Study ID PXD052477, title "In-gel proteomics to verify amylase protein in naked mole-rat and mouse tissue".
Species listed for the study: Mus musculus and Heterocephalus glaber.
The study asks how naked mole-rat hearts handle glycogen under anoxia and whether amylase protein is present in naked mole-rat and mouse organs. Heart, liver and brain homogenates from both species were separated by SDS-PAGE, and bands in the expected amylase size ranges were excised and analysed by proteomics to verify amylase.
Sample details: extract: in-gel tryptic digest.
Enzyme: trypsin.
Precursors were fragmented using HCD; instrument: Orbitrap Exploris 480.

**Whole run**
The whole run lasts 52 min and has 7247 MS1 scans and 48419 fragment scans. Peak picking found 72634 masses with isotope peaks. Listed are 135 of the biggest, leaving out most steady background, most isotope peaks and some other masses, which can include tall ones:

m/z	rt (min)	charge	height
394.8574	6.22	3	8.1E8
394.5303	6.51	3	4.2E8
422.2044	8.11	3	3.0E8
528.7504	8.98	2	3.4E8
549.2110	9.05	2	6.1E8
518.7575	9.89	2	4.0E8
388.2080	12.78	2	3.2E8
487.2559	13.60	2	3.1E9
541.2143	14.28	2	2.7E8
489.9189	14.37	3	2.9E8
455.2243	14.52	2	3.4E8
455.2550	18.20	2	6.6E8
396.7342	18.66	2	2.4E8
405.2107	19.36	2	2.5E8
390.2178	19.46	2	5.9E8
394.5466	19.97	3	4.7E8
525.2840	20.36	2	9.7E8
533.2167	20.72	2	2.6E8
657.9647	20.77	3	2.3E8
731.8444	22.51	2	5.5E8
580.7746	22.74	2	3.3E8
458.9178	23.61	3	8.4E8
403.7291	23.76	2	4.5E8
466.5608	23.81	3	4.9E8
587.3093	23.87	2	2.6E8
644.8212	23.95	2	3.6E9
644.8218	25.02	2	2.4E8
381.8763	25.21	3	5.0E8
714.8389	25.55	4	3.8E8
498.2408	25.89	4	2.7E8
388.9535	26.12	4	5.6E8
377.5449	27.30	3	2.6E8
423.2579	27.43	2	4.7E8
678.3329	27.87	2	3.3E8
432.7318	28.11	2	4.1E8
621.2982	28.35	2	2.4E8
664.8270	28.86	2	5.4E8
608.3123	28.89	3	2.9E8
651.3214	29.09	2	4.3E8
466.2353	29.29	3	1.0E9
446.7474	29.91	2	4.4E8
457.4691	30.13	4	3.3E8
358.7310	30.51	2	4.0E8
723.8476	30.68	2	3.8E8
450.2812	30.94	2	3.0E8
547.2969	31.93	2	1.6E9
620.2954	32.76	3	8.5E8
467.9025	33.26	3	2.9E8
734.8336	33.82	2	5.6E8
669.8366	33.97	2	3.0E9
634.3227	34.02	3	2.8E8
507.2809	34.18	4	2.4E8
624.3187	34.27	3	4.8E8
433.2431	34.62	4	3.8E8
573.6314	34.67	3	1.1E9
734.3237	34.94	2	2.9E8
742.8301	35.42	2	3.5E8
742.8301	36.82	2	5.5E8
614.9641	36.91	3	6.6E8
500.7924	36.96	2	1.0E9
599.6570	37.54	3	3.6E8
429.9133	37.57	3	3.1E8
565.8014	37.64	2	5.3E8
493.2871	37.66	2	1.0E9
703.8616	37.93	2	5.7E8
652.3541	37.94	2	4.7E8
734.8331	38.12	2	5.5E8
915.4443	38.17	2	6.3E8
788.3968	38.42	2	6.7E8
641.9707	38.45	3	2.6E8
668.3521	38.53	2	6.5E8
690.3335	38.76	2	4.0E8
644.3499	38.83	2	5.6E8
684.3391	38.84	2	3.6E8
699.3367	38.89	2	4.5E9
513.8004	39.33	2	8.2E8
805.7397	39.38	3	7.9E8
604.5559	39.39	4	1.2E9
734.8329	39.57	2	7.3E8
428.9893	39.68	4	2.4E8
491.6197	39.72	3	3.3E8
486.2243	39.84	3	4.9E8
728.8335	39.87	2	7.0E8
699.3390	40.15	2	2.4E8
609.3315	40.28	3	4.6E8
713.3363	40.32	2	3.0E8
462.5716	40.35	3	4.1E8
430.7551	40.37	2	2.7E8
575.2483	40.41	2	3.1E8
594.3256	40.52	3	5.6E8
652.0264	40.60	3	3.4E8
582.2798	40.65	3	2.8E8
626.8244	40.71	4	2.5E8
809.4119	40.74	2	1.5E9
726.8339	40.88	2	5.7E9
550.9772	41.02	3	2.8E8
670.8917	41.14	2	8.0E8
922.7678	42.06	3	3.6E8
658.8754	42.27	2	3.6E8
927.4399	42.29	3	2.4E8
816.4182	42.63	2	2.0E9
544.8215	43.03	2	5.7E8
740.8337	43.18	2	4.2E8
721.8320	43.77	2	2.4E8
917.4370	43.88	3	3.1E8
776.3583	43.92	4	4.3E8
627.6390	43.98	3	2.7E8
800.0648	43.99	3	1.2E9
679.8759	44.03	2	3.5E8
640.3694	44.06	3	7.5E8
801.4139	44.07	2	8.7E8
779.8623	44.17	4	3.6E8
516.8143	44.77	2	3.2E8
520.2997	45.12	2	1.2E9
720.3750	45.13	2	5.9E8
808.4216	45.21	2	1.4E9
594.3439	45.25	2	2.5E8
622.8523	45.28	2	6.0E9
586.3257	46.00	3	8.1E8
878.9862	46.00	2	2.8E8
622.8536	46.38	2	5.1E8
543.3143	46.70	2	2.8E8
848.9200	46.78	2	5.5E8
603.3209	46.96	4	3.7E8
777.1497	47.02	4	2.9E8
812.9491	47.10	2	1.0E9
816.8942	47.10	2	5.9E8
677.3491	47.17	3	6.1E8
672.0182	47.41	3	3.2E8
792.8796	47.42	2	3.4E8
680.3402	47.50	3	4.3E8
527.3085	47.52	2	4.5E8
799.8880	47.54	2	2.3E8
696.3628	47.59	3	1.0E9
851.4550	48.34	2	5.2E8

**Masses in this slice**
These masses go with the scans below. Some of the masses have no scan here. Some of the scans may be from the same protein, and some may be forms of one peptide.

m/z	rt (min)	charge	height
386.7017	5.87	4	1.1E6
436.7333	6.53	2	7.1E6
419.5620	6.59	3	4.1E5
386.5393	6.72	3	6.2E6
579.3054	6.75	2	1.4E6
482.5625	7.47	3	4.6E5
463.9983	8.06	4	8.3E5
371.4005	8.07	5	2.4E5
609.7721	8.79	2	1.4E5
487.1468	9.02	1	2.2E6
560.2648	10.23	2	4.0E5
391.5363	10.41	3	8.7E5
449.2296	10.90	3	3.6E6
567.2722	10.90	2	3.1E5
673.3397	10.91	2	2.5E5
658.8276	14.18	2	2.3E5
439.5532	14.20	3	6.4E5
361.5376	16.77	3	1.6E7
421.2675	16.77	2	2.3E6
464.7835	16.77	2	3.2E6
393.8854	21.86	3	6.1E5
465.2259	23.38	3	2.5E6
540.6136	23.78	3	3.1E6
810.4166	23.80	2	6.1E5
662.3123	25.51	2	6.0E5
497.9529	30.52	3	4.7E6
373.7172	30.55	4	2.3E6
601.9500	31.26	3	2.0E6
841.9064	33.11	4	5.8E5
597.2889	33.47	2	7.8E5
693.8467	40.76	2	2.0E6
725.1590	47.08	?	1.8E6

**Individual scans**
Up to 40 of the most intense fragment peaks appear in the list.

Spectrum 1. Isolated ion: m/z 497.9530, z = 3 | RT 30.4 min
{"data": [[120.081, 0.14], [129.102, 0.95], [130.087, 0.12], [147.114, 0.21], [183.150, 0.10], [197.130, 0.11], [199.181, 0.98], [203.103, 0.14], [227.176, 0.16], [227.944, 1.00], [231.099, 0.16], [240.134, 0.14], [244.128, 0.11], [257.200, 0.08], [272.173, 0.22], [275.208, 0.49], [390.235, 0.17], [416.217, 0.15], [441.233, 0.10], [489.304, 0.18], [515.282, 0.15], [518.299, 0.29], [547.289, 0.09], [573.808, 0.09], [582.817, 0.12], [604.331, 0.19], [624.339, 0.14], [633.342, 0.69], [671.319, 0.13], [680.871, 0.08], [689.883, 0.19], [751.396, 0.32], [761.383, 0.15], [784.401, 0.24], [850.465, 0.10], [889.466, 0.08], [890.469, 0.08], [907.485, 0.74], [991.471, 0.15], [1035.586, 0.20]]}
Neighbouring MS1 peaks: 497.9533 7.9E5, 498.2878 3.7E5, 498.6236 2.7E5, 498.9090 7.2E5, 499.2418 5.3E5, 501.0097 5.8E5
Peptide call: IITEKGVFDVDKK
Match confidence: confident, 99%
Peak annotations: 147.114 y1 | 275.208 y2 | 390.235 y3 | 489.304 y4 | 604.331 y5 | 751.396 y6 | 850.465 y7 | 907.485 y8 | 1035.586 y9 | 518.299 y9 2+ | 582.817 y10 2+ | 633.342 y11 2+ | 689.883 y12 2+ | 227.176 b2 | 129.102 y1-H2O | 130.087 y1-NH3 | 890.469 y8-NH3 | 573.808 y10-H2O 2+ | 624.339 y11-H2O 2+ | 680.871 y12-H2O 2+ | 199.181 a2 | 203.103 internal TE-CO | 231.099 internal TE | 244.128 internal DK | 416.217 internal TEKG | 120.081 imm(F)

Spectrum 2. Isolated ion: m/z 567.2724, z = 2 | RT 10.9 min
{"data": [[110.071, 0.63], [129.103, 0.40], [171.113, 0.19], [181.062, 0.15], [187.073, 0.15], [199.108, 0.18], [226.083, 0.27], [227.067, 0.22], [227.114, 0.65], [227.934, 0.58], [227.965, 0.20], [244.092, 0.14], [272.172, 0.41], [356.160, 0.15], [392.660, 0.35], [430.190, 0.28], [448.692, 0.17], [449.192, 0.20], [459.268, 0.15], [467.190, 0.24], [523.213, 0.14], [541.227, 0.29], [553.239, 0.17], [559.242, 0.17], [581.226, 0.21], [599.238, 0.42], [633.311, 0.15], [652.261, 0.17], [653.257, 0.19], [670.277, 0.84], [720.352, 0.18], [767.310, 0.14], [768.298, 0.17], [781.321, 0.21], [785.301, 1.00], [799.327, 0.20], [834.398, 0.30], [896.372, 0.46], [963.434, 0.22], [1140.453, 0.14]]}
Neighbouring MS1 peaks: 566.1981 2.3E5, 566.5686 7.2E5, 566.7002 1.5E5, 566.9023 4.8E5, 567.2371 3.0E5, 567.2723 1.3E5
Peptide call: VAENSC(+71.04)AAAAR
Match confidence: tentative, 40%
Peak annotations: 459.268 y5 | 633.311 y6 | 720.352 y7 | 834.398 y8 | 963.434 y9 | 171.113 b2 | 799.327 b8-H2O

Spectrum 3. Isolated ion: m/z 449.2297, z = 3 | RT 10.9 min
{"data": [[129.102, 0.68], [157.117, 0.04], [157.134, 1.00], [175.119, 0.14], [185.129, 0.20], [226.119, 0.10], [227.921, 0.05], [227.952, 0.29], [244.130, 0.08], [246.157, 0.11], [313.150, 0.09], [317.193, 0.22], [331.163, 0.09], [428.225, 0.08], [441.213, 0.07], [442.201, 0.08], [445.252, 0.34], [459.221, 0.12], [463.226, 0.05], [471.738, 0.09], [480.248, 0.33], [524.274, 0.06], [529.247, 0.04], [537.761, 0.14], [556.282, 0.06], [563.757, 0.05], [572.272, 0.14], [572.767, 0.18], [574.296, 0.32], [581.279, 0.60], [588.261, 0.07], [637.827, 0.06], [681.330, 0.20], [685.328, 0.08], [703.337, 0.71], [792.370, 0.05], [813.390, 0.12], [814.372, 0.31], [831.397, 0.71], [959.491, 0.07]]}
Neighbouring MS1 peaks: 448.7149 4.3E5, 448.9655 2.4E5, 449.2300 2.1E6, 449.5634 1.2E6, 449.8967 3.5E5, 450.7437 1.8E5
Peptide call: ALSDKQEEQAAR
Match confidence: confident, 99%
Peak annotations: 175.119 y1 | 246.157 y2 | 317.193 y3 | 445.252 y4 | 574.296 y5 | 703.337 y6 | 831.397 y7 | 959.491 y8 | 480.248 y8 2+ | 537.761 y9 2+ | 581.279 y10 2+ | 637.827 y11 2+ | 185.129 b2 | 428.225 y4-NH3 | 556.282 y5-H2O | 685.328 y6-H2O | 813.390 y7-H2O | 814.372 y7-NH3 | 471.738 y8-NH3 2+ | 529.247 y9-NH3 2+ | 572.272 y10-H2O 2+ | 572.767 y10-NH3 2+ | 157.134 a2 | 244.130 internal DK | 313.150 internal SDK-H2O | 331.163 internal SDK | 459.221 internal SDKQ

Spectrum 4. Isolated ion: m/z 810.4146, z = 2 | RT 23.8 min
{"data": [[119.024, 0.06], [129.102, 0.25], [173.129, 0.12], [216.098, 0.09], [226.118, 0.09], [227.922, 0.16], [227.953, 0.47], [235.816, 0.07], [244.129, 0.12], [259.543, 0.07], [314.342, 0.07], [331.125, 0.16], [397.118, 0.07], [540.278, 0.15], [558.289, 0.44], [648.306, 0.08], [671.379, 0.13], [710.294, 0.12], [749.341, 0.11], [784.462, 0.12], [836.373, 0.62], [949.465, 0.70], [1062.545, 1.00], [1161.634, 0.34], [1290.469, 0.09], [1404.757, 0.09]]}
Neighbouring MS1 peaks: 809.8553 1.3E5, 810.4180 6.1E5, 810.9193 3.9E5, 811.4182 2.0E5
Peptide call: SQDKVLLSTEQESR
Match confidence: confident, 99%
Peak annotations: 648.306 y5 | 749.341 y6 | 836.373 y7 | 949.465 y8 | 1062.545 y9 | 1161.634 y10 | 1404.757 y12 | 216.098 b2 | 331.125 b3 | 558.289 b5 | 671.379 b6 | 784.462 b7 | 540.278 b5-H2O | 244.129 internal DK

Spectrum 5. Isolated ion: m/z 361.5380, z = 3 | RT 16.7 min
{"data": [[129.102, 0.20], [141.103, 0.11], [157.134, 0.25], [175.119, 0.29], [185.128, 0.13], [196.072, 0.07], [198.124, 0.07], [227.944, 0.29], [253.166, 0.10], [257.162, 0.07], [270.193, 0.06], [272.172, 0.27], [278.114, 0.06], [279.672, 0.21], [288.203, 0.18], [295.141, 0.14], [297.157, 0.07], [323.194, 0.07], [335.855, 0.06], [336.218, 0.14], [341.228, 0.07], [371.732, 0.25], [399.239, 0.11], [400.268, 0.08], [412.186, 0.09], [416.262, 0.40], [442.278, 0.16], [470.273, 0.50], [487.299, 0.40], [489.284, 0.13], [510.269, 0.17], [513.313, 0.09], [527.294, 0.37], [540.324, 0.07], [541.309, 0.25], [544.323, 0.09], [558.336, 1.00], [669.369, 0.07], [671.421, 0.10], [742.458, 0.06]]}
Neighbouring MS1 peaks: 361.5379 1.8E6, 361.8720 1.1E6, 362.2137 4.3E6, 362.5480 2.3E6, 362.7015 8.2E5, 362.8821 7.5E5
Peptide call: DGS(-18.01)VAIASKPR
Match confidence: tentative, 45%
Other candidates: D(-18.01)GSVAIASKPR, tentative, 40%
Too few site-determining ions to place the modification firmly.
Peak annotations for the leading candidate: 175.119 y1 | 272.172 y2 | 400.268 y3 | 487.299 y4 | 558.336 y5 | 279.672 y5 2+ | 671.421 y6 | 336.218 y6 2+ | 742.458 y7 | 371.732 y7 2+ | 323.194 y10 3+ | 412.186 b5 | 470.273 y4-NH3 | 540.324 y5-H2O | 541.309 y5-NH3 | 157.134 internal AI-CO | 185.128 internal AI | 297.157 internal GS(-18.01)VA

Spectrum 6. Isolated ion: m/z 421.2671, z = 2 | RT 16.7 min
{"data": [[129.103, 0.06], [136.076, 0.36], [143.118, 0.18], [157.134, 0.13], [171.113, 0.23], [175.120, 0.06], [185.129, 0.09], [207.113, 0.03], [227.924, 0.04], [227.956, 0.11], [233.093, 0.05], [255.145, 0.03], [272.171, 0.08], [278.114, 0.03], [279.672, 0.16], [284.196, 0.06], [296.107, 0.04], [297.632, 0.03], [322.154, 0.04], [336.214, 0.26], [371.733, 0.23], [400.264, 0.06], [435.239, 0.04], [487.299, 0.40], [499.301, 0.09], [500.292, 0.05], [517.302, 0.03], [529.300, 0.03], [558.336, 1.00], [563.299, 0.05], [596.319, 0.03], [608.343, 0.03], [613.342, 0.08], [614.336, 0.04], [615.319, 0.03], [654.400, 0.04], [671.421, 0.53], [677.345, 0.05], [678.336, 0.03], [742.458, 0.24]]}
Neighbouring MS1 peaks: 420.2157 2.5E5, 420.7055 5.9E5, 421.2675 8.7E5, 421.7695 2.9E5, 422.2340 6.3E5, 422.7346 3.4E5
Peptide call: VAIASKPR
Match confidence: confident, 99%
Peak annotations: 175.120 y1 | 272.171 y2 | 400.264 y3 | 487.299 y4 | 558.336 y5 | 279.672 y5 2+ | 671.421 y6 | 336.214 y6 2+ | 742.458 y7 | 371.733 y7 2+ | 171.113 b2 | 284.196 b3 | 255.145 y2-NH3 | 654.400 y6-NH3 | 143.118 a2 | 157.134 internal AI-CO | 185.129 internal AI

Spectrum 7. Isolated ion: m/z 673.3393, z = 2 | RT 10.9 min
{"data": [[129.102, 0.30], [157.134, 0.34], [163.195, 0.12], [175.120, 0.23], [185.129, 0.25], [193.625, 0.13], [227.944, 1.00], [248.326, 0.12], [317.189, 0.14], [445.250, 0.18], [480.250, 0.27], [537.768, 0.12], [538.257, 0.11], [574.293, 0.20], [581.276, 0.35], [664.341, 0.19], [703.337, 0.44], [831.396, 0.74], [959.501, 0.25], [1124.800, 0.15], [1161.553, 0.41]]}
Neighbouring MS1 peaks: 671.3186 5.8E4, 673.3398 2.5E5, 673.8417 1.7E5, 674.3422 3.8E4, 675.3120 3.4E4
The same neutral mass as scan 3, at another charge and at about the same time. The peaks in common include scan 3's y4, y5, y6, y7, y8, y8 2+, y9 2+ and y10 2+.
Peptide call: ALSDKQEEQAAR
Match confidence: confident, 99%
Peak annotations: 175.120 y1 | 317.189 y3 | 445.250 y4 | 574.293 y5 | 703.337 y6 | 831.396 y7 | 959.501 y8 | 480.250 y8 2+ | 537.768 y9 2+ | 1161.553 y10 | 581.276 y10 2+ | 185.129 b2 | 157.134 a2 | 664.341 precursor-H2O 2+

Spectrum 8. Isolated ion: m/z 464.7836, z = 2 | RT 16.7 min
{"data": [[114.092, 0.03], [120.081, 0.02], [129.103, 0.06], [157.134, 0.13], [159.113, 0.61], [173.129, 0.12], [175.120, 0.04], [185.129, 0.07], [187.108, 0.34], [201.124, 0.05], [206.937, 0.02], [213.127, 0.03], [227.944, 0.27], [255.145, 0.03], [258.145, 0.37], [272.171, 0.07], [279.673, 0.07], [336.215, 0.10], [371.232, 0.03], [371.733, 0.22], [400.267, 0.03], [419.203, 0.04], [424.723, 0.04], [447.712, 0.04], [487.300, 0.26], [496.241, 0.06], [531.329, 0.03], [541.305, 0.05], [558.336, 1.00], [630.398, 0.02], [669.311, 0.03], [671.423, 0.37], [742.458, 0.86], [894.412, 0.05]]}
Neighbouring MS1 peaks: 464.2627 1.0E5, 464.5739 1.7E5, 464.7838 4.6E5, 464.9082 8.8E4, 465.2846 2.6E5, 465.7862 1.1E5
Against scan 6, the neutral mass is about 87.03 Da heavier. The two peak together, so the shorter may have broken off the longer in the ion source. The peaks in common include that scan's y3, y4, y5, y5 2+, y6, y6 2+, y7 and y7 2+. Moved by the same mass: scan 6's b2 to 258.145 (b3 here), b3 to 371.232 (b4 here).
Peptide call: SVAIASKPR
Match confidence: confident, 99%
Peak annotations: 175.120 y1 | 272.171 y2 | 400.267 y3 | 487.300 y4 | 558.336 y5 | 279.673 y5 2+ | 671.423 y6 | 336.215 y6 2+ | 742.458 y7 | 371.733 y7 2+ | 187.108 b2 | 258.145 b3 | 371.232 b4 | 255.145 y2-NH3 | 541.305 y5-NH3 | 159.113 a2 | 157.134 internal AI-CO | 185.129 internal AI

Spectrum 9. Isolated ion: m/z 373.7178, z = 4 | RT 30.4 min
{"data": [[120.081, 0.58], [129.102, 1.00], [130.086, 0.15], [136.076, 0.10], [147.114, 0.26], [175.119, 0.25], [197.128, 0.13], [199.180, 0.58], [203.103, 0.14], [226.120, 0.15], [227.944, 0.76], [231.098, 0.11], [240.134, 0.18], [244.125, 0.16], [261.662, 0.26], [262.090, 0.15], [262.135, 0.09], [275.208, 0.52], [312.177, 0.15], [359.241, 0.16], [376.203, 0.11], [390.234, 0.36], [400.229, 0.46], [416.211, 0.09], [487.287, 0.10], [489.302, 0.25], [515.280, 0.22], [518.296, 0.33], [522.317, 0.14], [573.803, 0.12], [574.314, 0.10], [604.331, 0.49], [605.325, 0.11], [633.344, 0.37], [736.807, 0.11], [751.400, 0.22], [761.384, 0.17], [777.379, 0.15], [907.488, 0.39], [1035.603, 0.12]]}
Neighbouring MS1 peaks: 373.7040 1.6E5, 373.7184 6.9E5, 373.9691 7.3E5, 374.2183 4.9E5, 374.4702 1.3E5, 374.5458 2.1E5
Same neutral mass as scan 1, at another charge and at about the same time. Shared peaks include that scan's y3, y4, y5, y6, y8, y9, y9 2+ and y11 2+.
Peptide call: IITEKGVFDVDKK
Match confidence: confident, 99%
Peak annotations: 147.114 y1 | 275.208 y2 | 390.234 y3 | 489.302 y4 | 604.331 y5 | 751.400 y6 | 376.203 y6 2+ | 907.488 y8 | 1035.603 y9 | 518.296 y9 2+ | 633.344 y11 2+ | 129.102 y1-H2O | 130.086 y1-NH3 | 573.803 y10-H2O 2+ | 574.314 y10-NH3 2+ | 199.180 a2 | 203.103 internal TE-CO | 231.098 internal TE | 416.211 internal TEKG | 120.081 imm(F)

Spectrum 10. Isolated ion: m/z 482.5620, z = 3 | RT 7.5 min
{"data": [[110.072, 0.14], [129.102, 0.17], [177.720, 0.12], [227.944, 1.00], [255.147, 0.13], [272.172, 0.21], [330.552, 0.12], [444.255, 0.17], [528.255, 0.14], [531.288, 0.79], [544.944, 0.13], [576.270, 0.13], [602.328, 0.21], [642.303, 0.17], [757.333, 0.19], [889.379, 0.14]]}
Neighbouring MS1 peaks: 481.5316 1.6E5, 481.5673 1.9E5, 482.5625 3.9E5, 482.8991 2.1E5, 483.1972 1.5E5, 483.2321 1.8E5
Peptide call: ARDQGNDSASTAPR
Match confidence: confident, 99%
Peak annotations: 272.172 y2 | 444.255 y4 | 531.288 y5 | 602.328 y6 | 528.255 b5 | 642.303 b6 | 757.333 b7 | 255.147 y2-NH3

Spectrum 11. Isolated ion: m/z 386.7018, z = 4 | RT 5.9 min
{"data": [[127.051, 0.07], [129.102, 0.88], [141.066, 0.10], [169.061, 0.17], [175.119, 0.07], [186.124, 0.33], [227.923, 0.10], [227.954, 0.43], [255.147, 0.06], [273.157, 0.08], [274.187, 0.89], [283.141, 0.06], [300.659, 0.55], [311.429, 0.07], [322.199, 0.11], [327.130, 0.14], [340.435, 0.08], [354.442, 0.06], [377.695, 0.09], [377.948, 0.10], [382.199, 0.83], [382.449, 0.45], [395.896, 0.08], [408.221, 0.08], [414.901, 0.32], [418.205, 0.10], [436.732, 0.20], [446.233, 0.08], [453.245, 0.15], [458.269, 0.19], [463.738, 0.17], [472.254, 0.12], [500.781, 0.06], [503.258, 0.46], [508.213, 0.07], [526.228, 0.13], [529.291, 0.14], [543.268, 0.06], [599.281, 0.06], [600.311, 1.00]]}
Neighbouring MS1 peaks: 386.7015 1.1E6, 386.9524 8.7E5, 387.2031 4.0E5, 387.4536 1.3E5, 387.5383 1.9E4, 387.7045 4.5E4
Peptide call: EGDGKGKSGKPGGDVR
Match confidence: confident, 99%
Peak annotations: 175.119 y1 | 274.187 y2 | 446.233 y4 | 503.258 y5 | 600.311 y6 | 300.659 y6 2+ | 436.732 y9 2+ | 500.781 y10 2+ | 529.291 y11 2+ | 395.896 y12 3+ | 414.901 y13 3+ | 311.429 y13 4+ | 453.245 y14 3+ | 472.254 y15 3+ | 354.442 y15 4+ | 169.061 b2-H2O | 526.228 b6-H2O | 463.738 b10-H2O 2+ | 382.199 precursor-H2O 4+ | 382.449 precursor-NH3 4+ | 186.124 internal GK | 255.147 internal GKS-H2O | 273.157 internal GKS | 327.130 internal PGGD

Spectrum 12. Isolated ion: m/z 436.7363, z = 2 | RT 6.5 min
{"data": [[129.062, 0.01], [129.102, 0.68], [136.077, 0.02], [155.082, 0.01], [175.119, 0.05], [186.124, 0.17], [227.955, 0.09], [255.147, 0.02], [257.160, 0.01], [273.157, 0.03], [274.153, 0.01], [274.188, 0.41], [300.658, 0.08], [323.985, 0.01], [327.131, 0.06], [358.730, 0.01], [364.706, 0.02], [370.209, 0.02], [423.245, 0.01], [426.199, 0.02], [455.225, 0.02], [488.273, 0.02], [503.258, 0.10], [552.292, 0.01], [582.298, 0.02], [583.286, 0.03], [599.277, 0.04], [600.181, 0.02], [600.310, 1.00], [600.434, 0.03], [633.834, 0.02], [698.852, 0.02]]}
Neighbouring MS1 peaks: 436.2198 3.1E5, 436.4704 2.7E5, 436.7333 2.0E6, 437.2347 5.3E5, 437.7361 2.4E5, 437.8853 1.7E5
Relative to scan 11, this peptide measures about 671.32 Da lighter. The peaks in common include that scan's y1, y2, y5, y6 and y6 2+.
Peptide call: SGKPGGDVR
Match confidence: fairly confident, 90%
Peak annotations: 175.119 y1 | 274.188 y2 | 503.258 y5 | 600.310 y6 | 300.658 y6 2+ | 364.706 y7 2+ | 273.157 b3 | 370.209 b4 | 599.277 b7 | 257.160 y2-NH3 | 582.298 y6-H2O | 583.286 y6-NH3 | 255.147 b3-H2O | 155.082 internal PG | 186.124 internal GK | 327.131 internal PGGD | 426.199 internal PGGDV

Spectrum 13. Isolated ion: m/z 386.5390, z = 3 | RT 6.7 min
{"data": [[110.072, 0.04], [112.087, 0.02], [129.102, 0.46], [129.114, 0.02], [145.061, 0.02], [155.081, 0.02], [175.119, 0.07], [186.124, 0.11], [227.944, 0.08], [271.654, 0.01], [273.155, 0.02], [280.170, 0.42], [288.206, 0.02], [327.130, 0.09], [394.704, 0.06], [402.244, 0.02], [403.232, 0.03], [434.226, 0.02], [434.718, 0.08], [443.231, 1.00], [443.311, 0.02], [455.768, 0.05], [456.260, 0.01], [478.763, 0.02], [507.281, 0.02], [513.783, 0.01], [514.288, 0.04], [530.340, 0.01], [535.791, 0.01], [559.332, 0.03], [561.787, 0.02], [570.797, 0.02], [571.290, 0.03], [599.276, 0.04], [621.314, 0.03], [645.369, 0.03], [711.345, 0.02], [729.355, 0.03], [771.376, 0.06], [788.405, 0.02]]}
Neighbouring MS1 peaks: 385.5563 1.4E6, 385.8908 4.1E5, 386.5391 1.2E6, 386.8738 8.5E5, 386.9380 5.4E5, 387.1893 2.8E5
Compared with scan 12, this peptide measures about 285.14 Da heavier. The peaks in common include scan 12's b3, b7 and y1. Moved by the same mass, divided by the ion's charge: scan 12's y2 to 559.332 (y4 here), y5 to 788.405 (y7 here), y6 2+ to 443.231 (y8 2+ here), y7 2+ to 507.281 (y9 2+ here).
Peptide call: SGKPGGDVRER
Match confidence: confident, 99%
Peak annotations: 175.119 y1 | 559.332 y4 | 280.170 y4 2+ | 788.405 y7 | 394.704 y7 2+ | 443.231 y8 2+ | 507.281 y9 2+ | 535.791 y10 2+ | 145.061 b2 | 273.155 b3 | 599.276 b7 | 271.654 y4-NH3 2+ | 771.376 y7-NH3 | 434.226 y8-H2O 2+ | 434.718 y8-NH3 2+ | 155.081 internal PG | 186.124 internal GK | 327.130 internal PGGD | 112.087 imm(R-NH3) | 129.114 imm(R)

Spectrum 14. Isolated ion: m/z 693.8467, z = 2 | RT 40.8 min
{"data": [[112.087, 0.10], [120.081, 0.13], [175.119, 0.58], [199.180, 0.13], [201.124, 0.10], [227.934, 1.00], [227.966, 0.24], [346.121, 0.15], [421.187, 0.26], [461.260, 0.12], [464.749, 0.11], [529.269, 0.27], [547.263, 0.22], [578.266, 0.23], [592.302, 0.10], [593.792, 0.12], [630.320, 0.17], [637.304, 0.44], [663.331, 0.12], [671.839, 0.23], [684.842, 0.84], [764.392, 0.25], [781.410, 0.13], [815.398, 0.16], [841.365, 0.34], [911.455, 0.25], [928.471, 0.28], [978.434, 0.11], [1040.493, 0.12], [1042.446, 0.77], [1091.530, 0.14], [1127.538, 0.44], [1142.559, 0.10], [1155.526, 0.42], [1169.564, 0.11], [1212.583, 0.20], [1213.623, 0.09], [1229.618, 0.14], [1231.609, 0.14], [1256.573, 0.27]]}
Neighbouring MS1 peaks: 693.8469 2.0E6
Peptide call: no peptide assigned

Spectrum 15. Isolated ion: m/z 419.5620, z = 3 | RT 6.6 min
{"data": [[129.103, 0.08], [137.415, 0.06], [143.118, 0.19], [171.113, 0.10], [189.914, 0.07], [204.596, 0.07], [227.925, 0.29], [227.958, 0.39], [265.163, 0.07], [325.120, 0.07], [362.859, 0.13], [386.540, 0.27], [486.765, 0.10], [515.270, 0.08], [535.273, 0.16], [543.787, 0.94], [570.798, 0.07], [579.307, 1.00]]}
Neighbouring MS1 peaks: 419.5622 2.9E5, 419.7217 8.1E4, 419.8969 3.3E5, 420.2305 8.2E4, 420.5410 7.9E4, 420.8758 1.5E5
Peptide call: VAGGGKEETRPR
Match confidence: fairly confident, 90%
Peak annotations: 265.163 y4 2+ | 486.765 y8 2+ | 515.270 y9 2+ | 543.787 y10 2+ | 362.859 y10 3+ | 579.307 y11 2+ | 386.540 y11 3+ | 171.113 b2 | 535.273 y10-NH3 2+ | 570.798 y11-NH3 2+ | 143.118 a2

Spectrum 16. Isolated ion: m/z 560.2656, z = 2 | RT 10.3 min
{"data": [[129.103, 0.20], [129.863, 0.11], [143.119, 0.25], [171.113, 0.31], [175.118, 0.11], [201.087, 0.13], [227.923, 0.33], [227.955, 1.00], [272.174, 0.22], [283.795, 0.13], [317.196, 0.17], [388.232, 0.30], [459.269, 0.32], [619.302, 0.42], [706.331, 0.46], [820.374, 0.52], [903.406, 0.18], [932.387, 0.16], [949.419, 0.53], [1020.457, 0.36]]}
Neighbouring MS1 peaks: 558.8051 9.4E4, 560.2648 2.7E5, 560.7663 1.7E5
Peptide call: VAENSC(+57.02)AAAAR
Match confidence: confident, 99%
Peak annotations: 175.118 y1 | 317.196 y3 | 388.232 y4 | 459.269 y5 | 619.302 y6 | 706.331 y7 | 820.374 y8 | 949.419 y9 | 1020.457 y10 | 171.113 b2 | 932.387 y9-NH3 | 143.119 a2 | 201.087 internal AE

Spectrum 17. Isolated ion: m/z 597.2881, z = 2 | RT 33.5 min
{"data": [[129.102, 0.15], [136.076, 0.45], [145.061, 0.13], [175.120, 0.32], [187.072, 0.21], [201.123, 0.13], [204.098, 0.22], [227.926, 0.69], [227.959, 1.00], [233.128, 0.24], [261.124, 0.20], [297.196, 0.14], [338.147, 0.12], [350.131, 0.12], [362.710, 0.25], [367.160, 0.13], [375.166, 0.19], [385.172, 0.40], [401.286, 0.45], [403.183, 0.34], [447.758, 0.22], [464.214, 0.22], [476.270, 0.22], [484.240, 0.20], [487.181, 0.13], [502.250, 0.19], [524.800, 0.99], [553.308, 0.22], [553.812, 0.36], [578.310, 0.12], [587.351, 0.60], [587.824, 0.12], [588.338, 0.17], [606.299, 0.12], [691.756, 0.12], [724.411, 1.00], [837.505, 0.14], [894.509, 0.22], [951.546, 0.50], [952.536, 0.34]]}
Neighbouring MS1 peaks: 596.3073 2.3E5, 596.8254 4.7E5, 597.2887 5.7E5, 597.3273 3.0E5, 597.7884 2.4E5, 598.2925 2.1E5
Peptide call: no peptide assigned

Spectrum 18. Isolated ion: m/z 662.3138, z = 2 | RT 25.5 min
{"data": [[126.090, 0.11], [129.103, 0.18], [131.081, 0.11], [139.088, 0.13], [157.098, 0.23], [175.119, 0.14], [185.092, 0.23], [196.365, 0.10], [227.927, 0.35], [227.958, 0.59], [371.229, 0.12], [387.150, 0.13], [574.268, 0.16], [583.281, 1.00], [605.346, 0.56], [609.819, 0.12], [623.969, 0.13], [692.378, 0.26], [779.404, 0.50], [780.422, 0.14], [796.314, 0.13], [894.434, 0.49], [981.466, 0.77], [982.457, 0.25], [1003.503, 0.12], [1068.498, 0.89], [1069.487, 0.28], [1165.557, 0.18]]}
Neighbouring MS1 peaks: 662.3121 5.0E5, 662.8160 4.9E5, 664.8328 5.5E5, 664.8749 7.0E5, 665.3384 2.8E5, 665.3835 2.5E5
Peptide call: SAPSSDSSPSFVR
Match confidence: confident, 99%
Peak annotations: 175.119 y1 | 605.346 y5 | 692.378 y6 | 779.404 y7 | 894.434 y8 | 981.466 y9 | 1068.498 y10 | 1165.557 y11 | 583.281 y11 2+ | 574.268 y11-H2O 2+ | 131.081 a2 | 157.098 internal PS-CO | 185.092 internal PS | 387.150 internal PSSD

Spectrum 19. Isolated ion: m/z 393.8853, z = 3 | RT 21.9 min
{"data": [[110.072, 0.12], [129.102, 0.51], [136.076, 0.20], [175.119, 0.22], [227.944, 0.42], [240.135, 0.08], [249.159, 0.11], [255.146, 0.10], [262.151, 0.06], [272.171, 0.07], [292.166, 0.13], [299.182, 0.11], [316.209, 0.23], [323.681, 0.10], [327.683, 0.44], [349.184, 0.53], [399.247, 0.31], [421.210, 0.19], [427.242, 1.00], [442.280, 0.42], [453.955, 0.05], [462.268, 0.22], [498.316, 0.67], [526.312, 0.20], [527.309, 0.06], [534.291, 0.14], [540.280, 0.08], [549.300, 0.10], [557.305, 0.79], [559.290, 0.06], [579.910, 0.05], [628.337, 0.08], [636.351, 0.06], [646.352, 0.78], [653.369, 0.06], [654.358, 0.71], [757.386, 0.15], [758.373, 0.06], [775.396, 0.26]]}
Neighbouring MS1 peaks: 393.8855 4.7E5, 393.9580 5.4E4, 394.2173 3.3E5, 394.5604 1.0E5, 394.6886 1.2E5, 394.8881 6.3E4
Peptide call: LYKEPSISSR
Match confidence: fairly confident, 95%
Peak annotations: 175.119 y1 | 262.151 y2 | 349.184 y3 | 462.268 y4 | 549.300 y5 | 646.352 y6 | 323.681 y6 2+ | 775.396 y7 | 534.291 b4 | 628.337 y6-H2O | 757.386 y7-H2O | 758.373 y7-NH3 | 249.159 a2 | 421.210 internal YKE | 136.076 imm(Y)

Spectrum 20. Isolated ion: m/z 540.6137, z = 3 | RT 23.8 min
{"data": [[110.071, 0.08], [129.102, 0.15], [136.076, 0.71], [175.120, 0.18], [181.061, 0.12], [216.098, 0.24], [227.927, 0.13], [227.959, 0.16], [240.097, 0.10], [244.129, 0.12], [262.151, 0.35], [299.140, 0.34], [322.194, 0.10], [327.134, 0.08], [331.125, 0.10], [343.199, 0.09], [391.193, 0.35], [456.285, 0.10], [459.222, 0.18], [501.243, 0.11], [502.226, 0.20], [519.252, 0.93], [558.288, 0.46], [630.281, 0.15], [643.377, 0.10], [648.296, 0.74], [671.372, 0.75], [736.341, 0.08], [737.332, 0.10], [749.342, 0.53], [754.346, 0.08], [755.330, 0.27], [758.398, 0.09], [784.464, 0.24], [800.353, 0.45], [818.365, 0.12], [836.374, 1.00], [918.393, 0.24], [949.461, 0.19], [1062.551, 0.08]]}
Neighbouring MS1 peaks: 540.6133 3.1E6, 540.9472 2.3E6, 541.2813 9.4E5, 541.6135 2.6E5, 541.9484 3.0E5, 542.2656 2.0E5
Same neutral mass as scan 4, in a different charge state and at about the same time. The peaks in common include scan 4's b5, b6, b7, y5, y6, y7, y8 and y9.
Peptide call: SQDKVLLSTEQESR
Match confidence: confident, 99%
Peak annotations: 175.120 y1 | 262.151 y2 | 391.193 y3 | 519.252 y4 | 648.296 y5 | 749.342 y6 | 836.374 y7 | 949.461 y8 | 1062.551 y9 | 216.098 b2 | 331.125 b3 | 459.222 b4 | 558.288 b5 | 671.372 b6 | 784.464 b7 | 501.243 y4-H2O | 502.226 y4-NH3 | 630.281 y5-H2O | 818.365 y7-H2O | 643.377 a6 | 244.129 internal DK | 343.199 internal DKV | 456.285 internal DKVL

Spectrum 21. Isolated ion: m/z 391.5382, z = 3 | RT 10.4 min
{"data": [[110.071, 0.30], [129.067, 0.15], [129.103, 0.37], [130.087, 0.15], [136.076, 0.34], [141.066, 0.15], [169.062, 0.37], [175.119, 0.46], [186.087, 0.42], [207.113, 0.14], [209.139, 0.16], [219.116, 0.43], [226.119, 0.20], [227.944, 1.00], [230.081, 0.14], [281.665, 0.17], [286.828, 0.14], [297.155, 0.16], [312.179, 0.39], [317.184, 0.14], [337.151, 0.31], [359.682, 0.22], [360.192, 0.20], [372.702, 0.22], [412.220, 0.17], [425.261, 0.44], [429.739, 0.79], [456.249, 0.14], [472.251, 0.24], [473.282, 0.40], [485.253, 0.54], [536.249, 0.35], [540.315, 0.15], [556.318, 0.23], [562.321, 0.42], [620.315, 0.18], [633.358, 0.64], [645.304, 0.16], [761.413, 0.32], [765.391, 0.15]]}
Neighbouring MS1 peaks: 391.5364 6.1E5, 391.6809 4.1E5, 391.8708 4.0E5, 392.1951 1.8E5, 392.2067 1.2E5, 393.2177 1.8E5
Peptide call: GQEPQAHIHR
Match confidence: fairly confident, 90%
Peak annotations: 175.119 y1 | 312.179 y2 | 425.261 y3 | 562.321 y4 | 281.665 y4 2+ | 633.358 y5 | 317.184 y5 2+ | 761.413 y6 | 429.739 y7 2+ | 286.828 y7 3+ | 186.087 b2 | 372.702 y6-NH3 2+ | 485.253 y8-H2O 2+ | 169.062 b2-NH3 | 226.119 internal PQ | 297.155 internal PQA | 110.071 imm(H)

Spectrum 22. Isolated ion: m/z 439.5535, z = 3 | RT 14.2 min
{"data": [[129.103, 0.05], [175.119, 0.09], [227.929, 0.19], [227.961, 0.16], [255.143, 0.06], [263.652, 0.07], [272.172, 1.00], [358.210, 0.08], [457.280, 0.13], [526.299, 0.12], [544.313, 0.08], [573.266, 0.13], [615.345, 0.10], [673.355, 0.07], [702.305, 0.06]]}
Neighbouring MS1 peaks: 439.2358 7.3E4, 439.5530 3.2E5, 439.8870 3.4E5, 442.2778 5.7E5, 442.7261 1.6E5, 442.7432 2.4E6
Peptide call: KATGVSAEDADPR
Match confidence: confident, 99%
Peak annotations: 175.119 y1 | 272.172 y2 | 573.266 y5 | 702.305 y6 | 358.210 b4 | 457.280 b5 | 544.313 b6 | 615.345 b7 | 255.143 y2-NH3 | 526.299 b6-H2O | 263.652 b6-H2O 2+

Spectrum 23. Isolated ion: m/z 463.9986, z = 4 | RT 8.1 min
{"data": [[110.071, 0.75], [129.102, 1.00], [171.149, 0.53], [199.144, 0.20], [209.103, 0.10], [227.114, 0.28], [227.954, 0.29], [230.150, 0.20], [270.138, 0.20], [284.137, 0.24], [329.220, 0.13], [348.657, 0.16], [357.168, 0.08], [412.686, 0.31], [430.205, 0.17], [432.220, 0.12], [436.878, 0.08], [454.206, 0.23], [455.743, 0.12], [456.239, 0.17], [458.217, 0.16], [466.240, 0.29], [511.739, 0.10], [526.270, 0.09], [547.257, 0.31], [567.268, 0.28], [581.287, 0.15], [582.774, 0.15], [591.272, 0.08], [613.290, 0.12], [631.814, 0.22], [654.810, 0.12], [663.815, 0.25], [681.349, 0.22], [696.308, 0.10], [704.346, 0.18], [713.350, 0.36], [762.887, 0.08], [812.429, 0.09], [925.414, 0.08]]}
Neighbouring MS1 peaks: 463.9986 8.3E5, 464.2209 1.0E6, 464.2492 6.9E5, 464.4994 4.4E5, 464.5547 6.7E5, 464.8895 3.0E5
Peptide call: TKVVVTM(+15.99)EHSAKGNAHK
Match confidence: fairly confident, 90%
Peak annotations: 526.270 y5 | 812.429 y8 | 613.290 y11 2+ | 663.815 y12 2+ | 713.350 y13 2+ | 762.887 y14 2+ | 230.150 b2 | 329.220 b3 | 129.102 y1-H2O | 466.240 y9-H2O 2+ | 631.814 y12-CH4SO 2+ | 654.810 y12-H2O 2+ | 681.349 y13-CH4SO 2+ | 704.346 y13-H2O 2+ | 110.071 imm(H)

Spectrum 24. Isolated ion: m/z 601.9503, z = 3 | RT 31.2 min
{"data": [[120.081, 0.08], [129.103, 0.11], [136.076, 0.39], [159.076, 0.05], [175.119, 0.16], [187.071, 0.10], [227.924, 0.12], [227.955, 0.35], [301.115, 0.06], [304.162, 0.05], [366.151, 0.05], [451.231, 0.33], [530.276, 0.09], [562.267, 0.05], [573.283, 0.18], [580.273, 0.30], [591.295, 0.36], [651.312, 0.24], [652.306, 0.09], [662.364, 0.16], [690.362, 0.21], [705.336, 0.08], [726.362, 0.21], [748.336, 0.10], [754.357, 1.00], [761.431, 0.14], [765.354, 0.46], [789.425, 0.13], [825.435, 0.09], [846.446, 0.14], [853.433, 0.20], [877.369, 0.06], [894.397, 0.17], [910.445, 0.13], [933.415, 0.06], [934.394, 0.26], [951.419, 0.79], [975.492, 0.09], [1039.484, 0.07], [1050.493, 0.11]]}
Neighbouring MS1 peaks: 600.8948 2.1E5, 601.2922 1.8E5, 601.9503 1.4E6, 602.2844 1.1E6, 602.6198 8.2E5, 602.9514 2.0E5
Peptide call: RM(+15.99)ISSYVGENAEFER
Match confidence: confident, 99%
Peak annotations: 175.119 y1 | 304.162 y2 | 451.231 y3 | 580.273 y4 | 651.312 y5 | 765.354 y6 | 894.397 y7 | 951.419 y8 | 1050.493 y9 | 591.295 b5 | 754.357 b6 | 853.433 b7 | 910.445 b8 | 1039.484 b9 | 562.267 y4-H2O | 877.369 y7-NH3 | 933.415 y8-H2O | 934.394 y8-NH3 | 573.283 b5-H2O | 690.362 b6-CH4SO | 789.425 b7-CH4SO | 846.446 b8-CH4SO | 975.492 b9-CH4SO | 726.362 a6 | 825.435 a7 | 159.076 internal GE-CO | 187.071 internal GE | 301.115 internal GEN | 120.081 imm(F) | 136.076 imm(Y)

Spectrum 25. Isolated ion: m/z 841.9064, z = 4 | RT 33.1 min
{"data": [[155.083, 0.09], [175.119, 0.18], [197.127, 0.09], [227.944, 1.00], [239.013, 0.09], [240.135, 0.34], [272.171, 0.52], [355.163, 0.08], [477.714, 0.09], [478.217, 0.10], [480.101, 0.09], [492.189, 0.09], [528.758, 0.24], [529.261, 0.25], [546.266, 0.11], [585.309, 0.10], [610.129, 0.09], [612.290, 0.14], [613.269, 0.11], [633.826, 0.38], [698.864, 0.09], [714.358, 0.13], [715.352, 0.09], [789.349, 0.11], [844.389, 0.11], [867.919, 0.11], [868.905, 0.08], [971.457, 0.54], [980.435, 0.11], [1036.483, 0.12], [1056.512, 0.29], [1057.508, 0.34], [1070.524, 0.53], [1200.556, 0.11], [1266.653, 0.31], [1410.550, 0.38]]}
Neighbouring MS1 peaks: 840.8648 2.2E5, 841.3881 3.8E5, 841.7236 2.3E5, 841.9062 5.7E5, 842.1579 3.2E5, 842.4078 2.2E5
Peptide call: GTVEGSVQEVQEEKEPEAGNPVVQEESSVHR as its M+1 isotope
Match confidence: tentative, 60%
Peak annotations: 175.119 y1 | 585.309 y5 | 714.358 y6 | 971.457 y8 | 1070.524 y9 | 1266.653 y11 | 633.826 y11 2+ | 867.919 y16 2+ | 477.714 y8-NH3 2+ | 240.135 b3-H2O | 612.290 b7-H2O | 355.163 internal PEAG | 478.217 y8-NH3 2+ isotope

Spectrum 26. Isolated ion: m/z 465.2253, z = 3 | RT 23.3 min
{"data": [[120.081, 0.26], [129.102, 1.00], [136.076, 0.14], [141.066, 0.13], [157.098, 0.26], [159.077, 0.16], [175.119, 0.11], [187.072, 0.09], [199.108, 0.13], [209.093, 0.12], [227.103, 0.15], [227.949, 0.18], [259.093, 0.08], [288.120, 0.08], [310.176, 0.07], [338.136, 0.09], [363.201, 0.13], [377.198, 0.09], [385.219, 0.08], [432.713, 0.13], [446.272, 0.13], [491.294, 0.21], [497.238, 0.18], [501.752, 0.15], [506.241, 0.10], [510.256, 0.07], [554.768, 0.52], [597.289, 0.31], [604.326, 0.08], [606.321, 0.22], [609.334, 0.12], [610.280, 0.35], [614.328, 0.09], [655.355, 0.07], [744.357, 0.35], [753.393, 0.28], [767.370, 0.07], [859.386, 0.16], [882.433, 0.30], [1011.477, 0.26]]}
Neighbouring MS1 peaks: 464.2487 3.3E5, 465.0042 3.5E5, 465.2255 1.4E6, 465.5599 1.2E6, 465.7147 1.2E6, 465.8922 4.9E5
Peptide call: GVEPEEFDKTSR
Match confidence: confident, 99%
Peak annotations: 175.119 y1 | 363.201 y3 | 491.294 y4 | 606.321 y5 | 753.393 y6 | 377.198 y6 2+ | 882.433 y7 | 1011.477 y8 | 506.241 y8 2+ | 554.768 y9 2+ | 157.098 b2 | 610.280 b11 2+ | 432.713 y7-H2O 2+ | 497.238 y8-H2O 2+ | 129.102 a2 | 199.108 internal EP-CO | 209.093 internal EP-H2O | 227.103 internal EP | 259.093 internal EE | 120.081 imm(F)

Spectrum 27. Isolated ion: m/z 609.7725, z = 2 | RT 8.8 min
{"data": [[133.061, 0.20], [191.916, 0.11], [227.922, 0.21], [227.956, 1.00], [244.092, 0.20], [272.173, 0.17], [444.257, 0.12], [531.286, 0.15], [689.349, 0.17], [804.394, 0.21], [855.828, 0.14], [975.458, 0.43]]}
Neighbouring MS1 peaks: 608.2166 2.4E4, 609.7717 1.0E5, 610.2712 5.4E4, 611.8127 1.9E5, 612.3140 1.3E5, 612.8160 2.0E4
Against scan 10, the neutral mass is about 227.13 Da lighter. Shared peaks include scan 10's y2, y4 and y5.
Peptide call: DQGNDSASTAPR
Match confidence: confident, 99%
Peak annotations: 272.173 y2 | 444.257 y4 | 531.286 y5 | 689.349 y7 | 804.394 y8 | 975.458 y10 | 244.092 b2

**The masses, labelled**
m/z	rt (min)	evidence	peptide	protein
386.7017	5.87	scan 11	EGDGKGKSGKPGGDVR	Oxct1
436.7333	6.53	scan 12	SGKPGGDVR	Oxct1
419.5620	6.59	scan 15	VAGGGKEETRPR	Tspyl4
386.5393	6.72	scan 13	SGKPGGDVRER	Oxct1
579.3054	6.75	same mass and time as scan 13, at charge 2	SGKPGGDVRER	Oxct1
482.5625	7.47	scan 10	ARDQGNDSASTAPR	Oxr1
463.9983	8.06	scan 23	TKVVVTM(+15.99)EHSAKGNAHK	Oxct1
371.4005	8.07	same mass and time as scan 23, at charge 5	TKVVVTM(+15.99)EHSAKGNAHK	Oxct1
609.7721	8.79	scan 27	DQGNDSASTAPR	Oxr1
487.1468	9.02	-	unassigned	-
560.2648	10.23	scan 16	VAENSC(+57.02)AAAAR	Tspyl4
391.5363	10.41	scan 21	GQEPQAHIHR	Tspyl4
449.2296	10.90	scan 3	ALSDKQEEQAAR	Phf24
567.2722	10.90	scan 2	VAENSC(+71.04)AAAAR (only a guess)	Tspyl4, if the peptide is right
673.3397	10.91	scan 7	ALSDKQEEQAAR	Phf24
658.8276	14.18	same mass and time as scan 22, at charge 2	KATGVSAEDADPR	Oxr1
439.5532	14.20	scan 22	KATGVSAEDADPR	Oxr1
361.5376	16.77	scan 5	DGS(-18.01)VAIASKPR (site uncertain)	Oxct1
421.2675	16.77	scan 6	VAIASKPR	Oxct1
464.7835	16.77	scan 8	SVAIASKPR	Oxct1
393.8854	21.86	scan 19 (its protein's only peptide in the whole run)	LYKEPSISSR	TCAIM (rests on one peptide)
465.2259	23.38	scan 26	GVEPEEFDKTSR	Phf24
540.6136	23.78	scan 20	SQDKVLLSTEQESR	Phf24
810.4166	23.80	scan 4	SQDKVLLSTEQESR	Phf24
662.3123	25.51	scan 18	SAPSSDSSPSFVR	Samd14
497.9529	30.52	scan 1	IITEKGVFDVDKK	Oxct1
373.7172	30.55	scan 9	IITEKGVFDVDKK	Oxct1
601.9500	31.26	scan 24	RM(+15.99)ISSYVGENAEFER	Oxct1
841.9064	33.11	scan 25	GTVEGSVQEVQEEKEPEAGNPVVQEESSVHR as its M+1 isotope (uncertain)	Phf24, if the peptide is right
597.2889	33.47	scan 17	unassigned	-
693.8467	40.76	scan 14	unassigned	-
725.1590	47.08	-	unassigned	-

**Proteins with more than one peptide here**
- Scans 1, 5, 6, 8, 9, 11, 12, 13, 23 and 24: 9 peptides of Succinyl-CoA:3-ketoacid coenzyme A transferase 1, mitochondrial (Oxct1, Q9D0K2, Mus musculus). These scans cover residues 110-124, 177-187, 287-304, 435-451 and 469-481 of its 520 residues.
- Scans 3, 4, 7, 20 and 26: 3 peptides of PHD finger protein 24 isoform X1 (Phf24, A0AAX6SCK2, Heterocephalus glaber). These scans cover residues 87-98, 239-250 and 357-370 of its 401 residues. Scan 25 may belong here too.
- Scans 10, 22 and 27: 3 peptides of Oxidation resistance protein 1 (Oxr1, Q4KMM3, Mus musculus). These scans cover residues 303-329 of its 866 residues.
- Scans 15, 16 and 21: 3 peptides of Testis-specific Y-encoded-like protein 4 (Tspyl4, Q8VD63, Mus musculus). These scans cover residues 70-80, 178-189 and 327-336 of its 406 residues. Scan 2 may belong here too.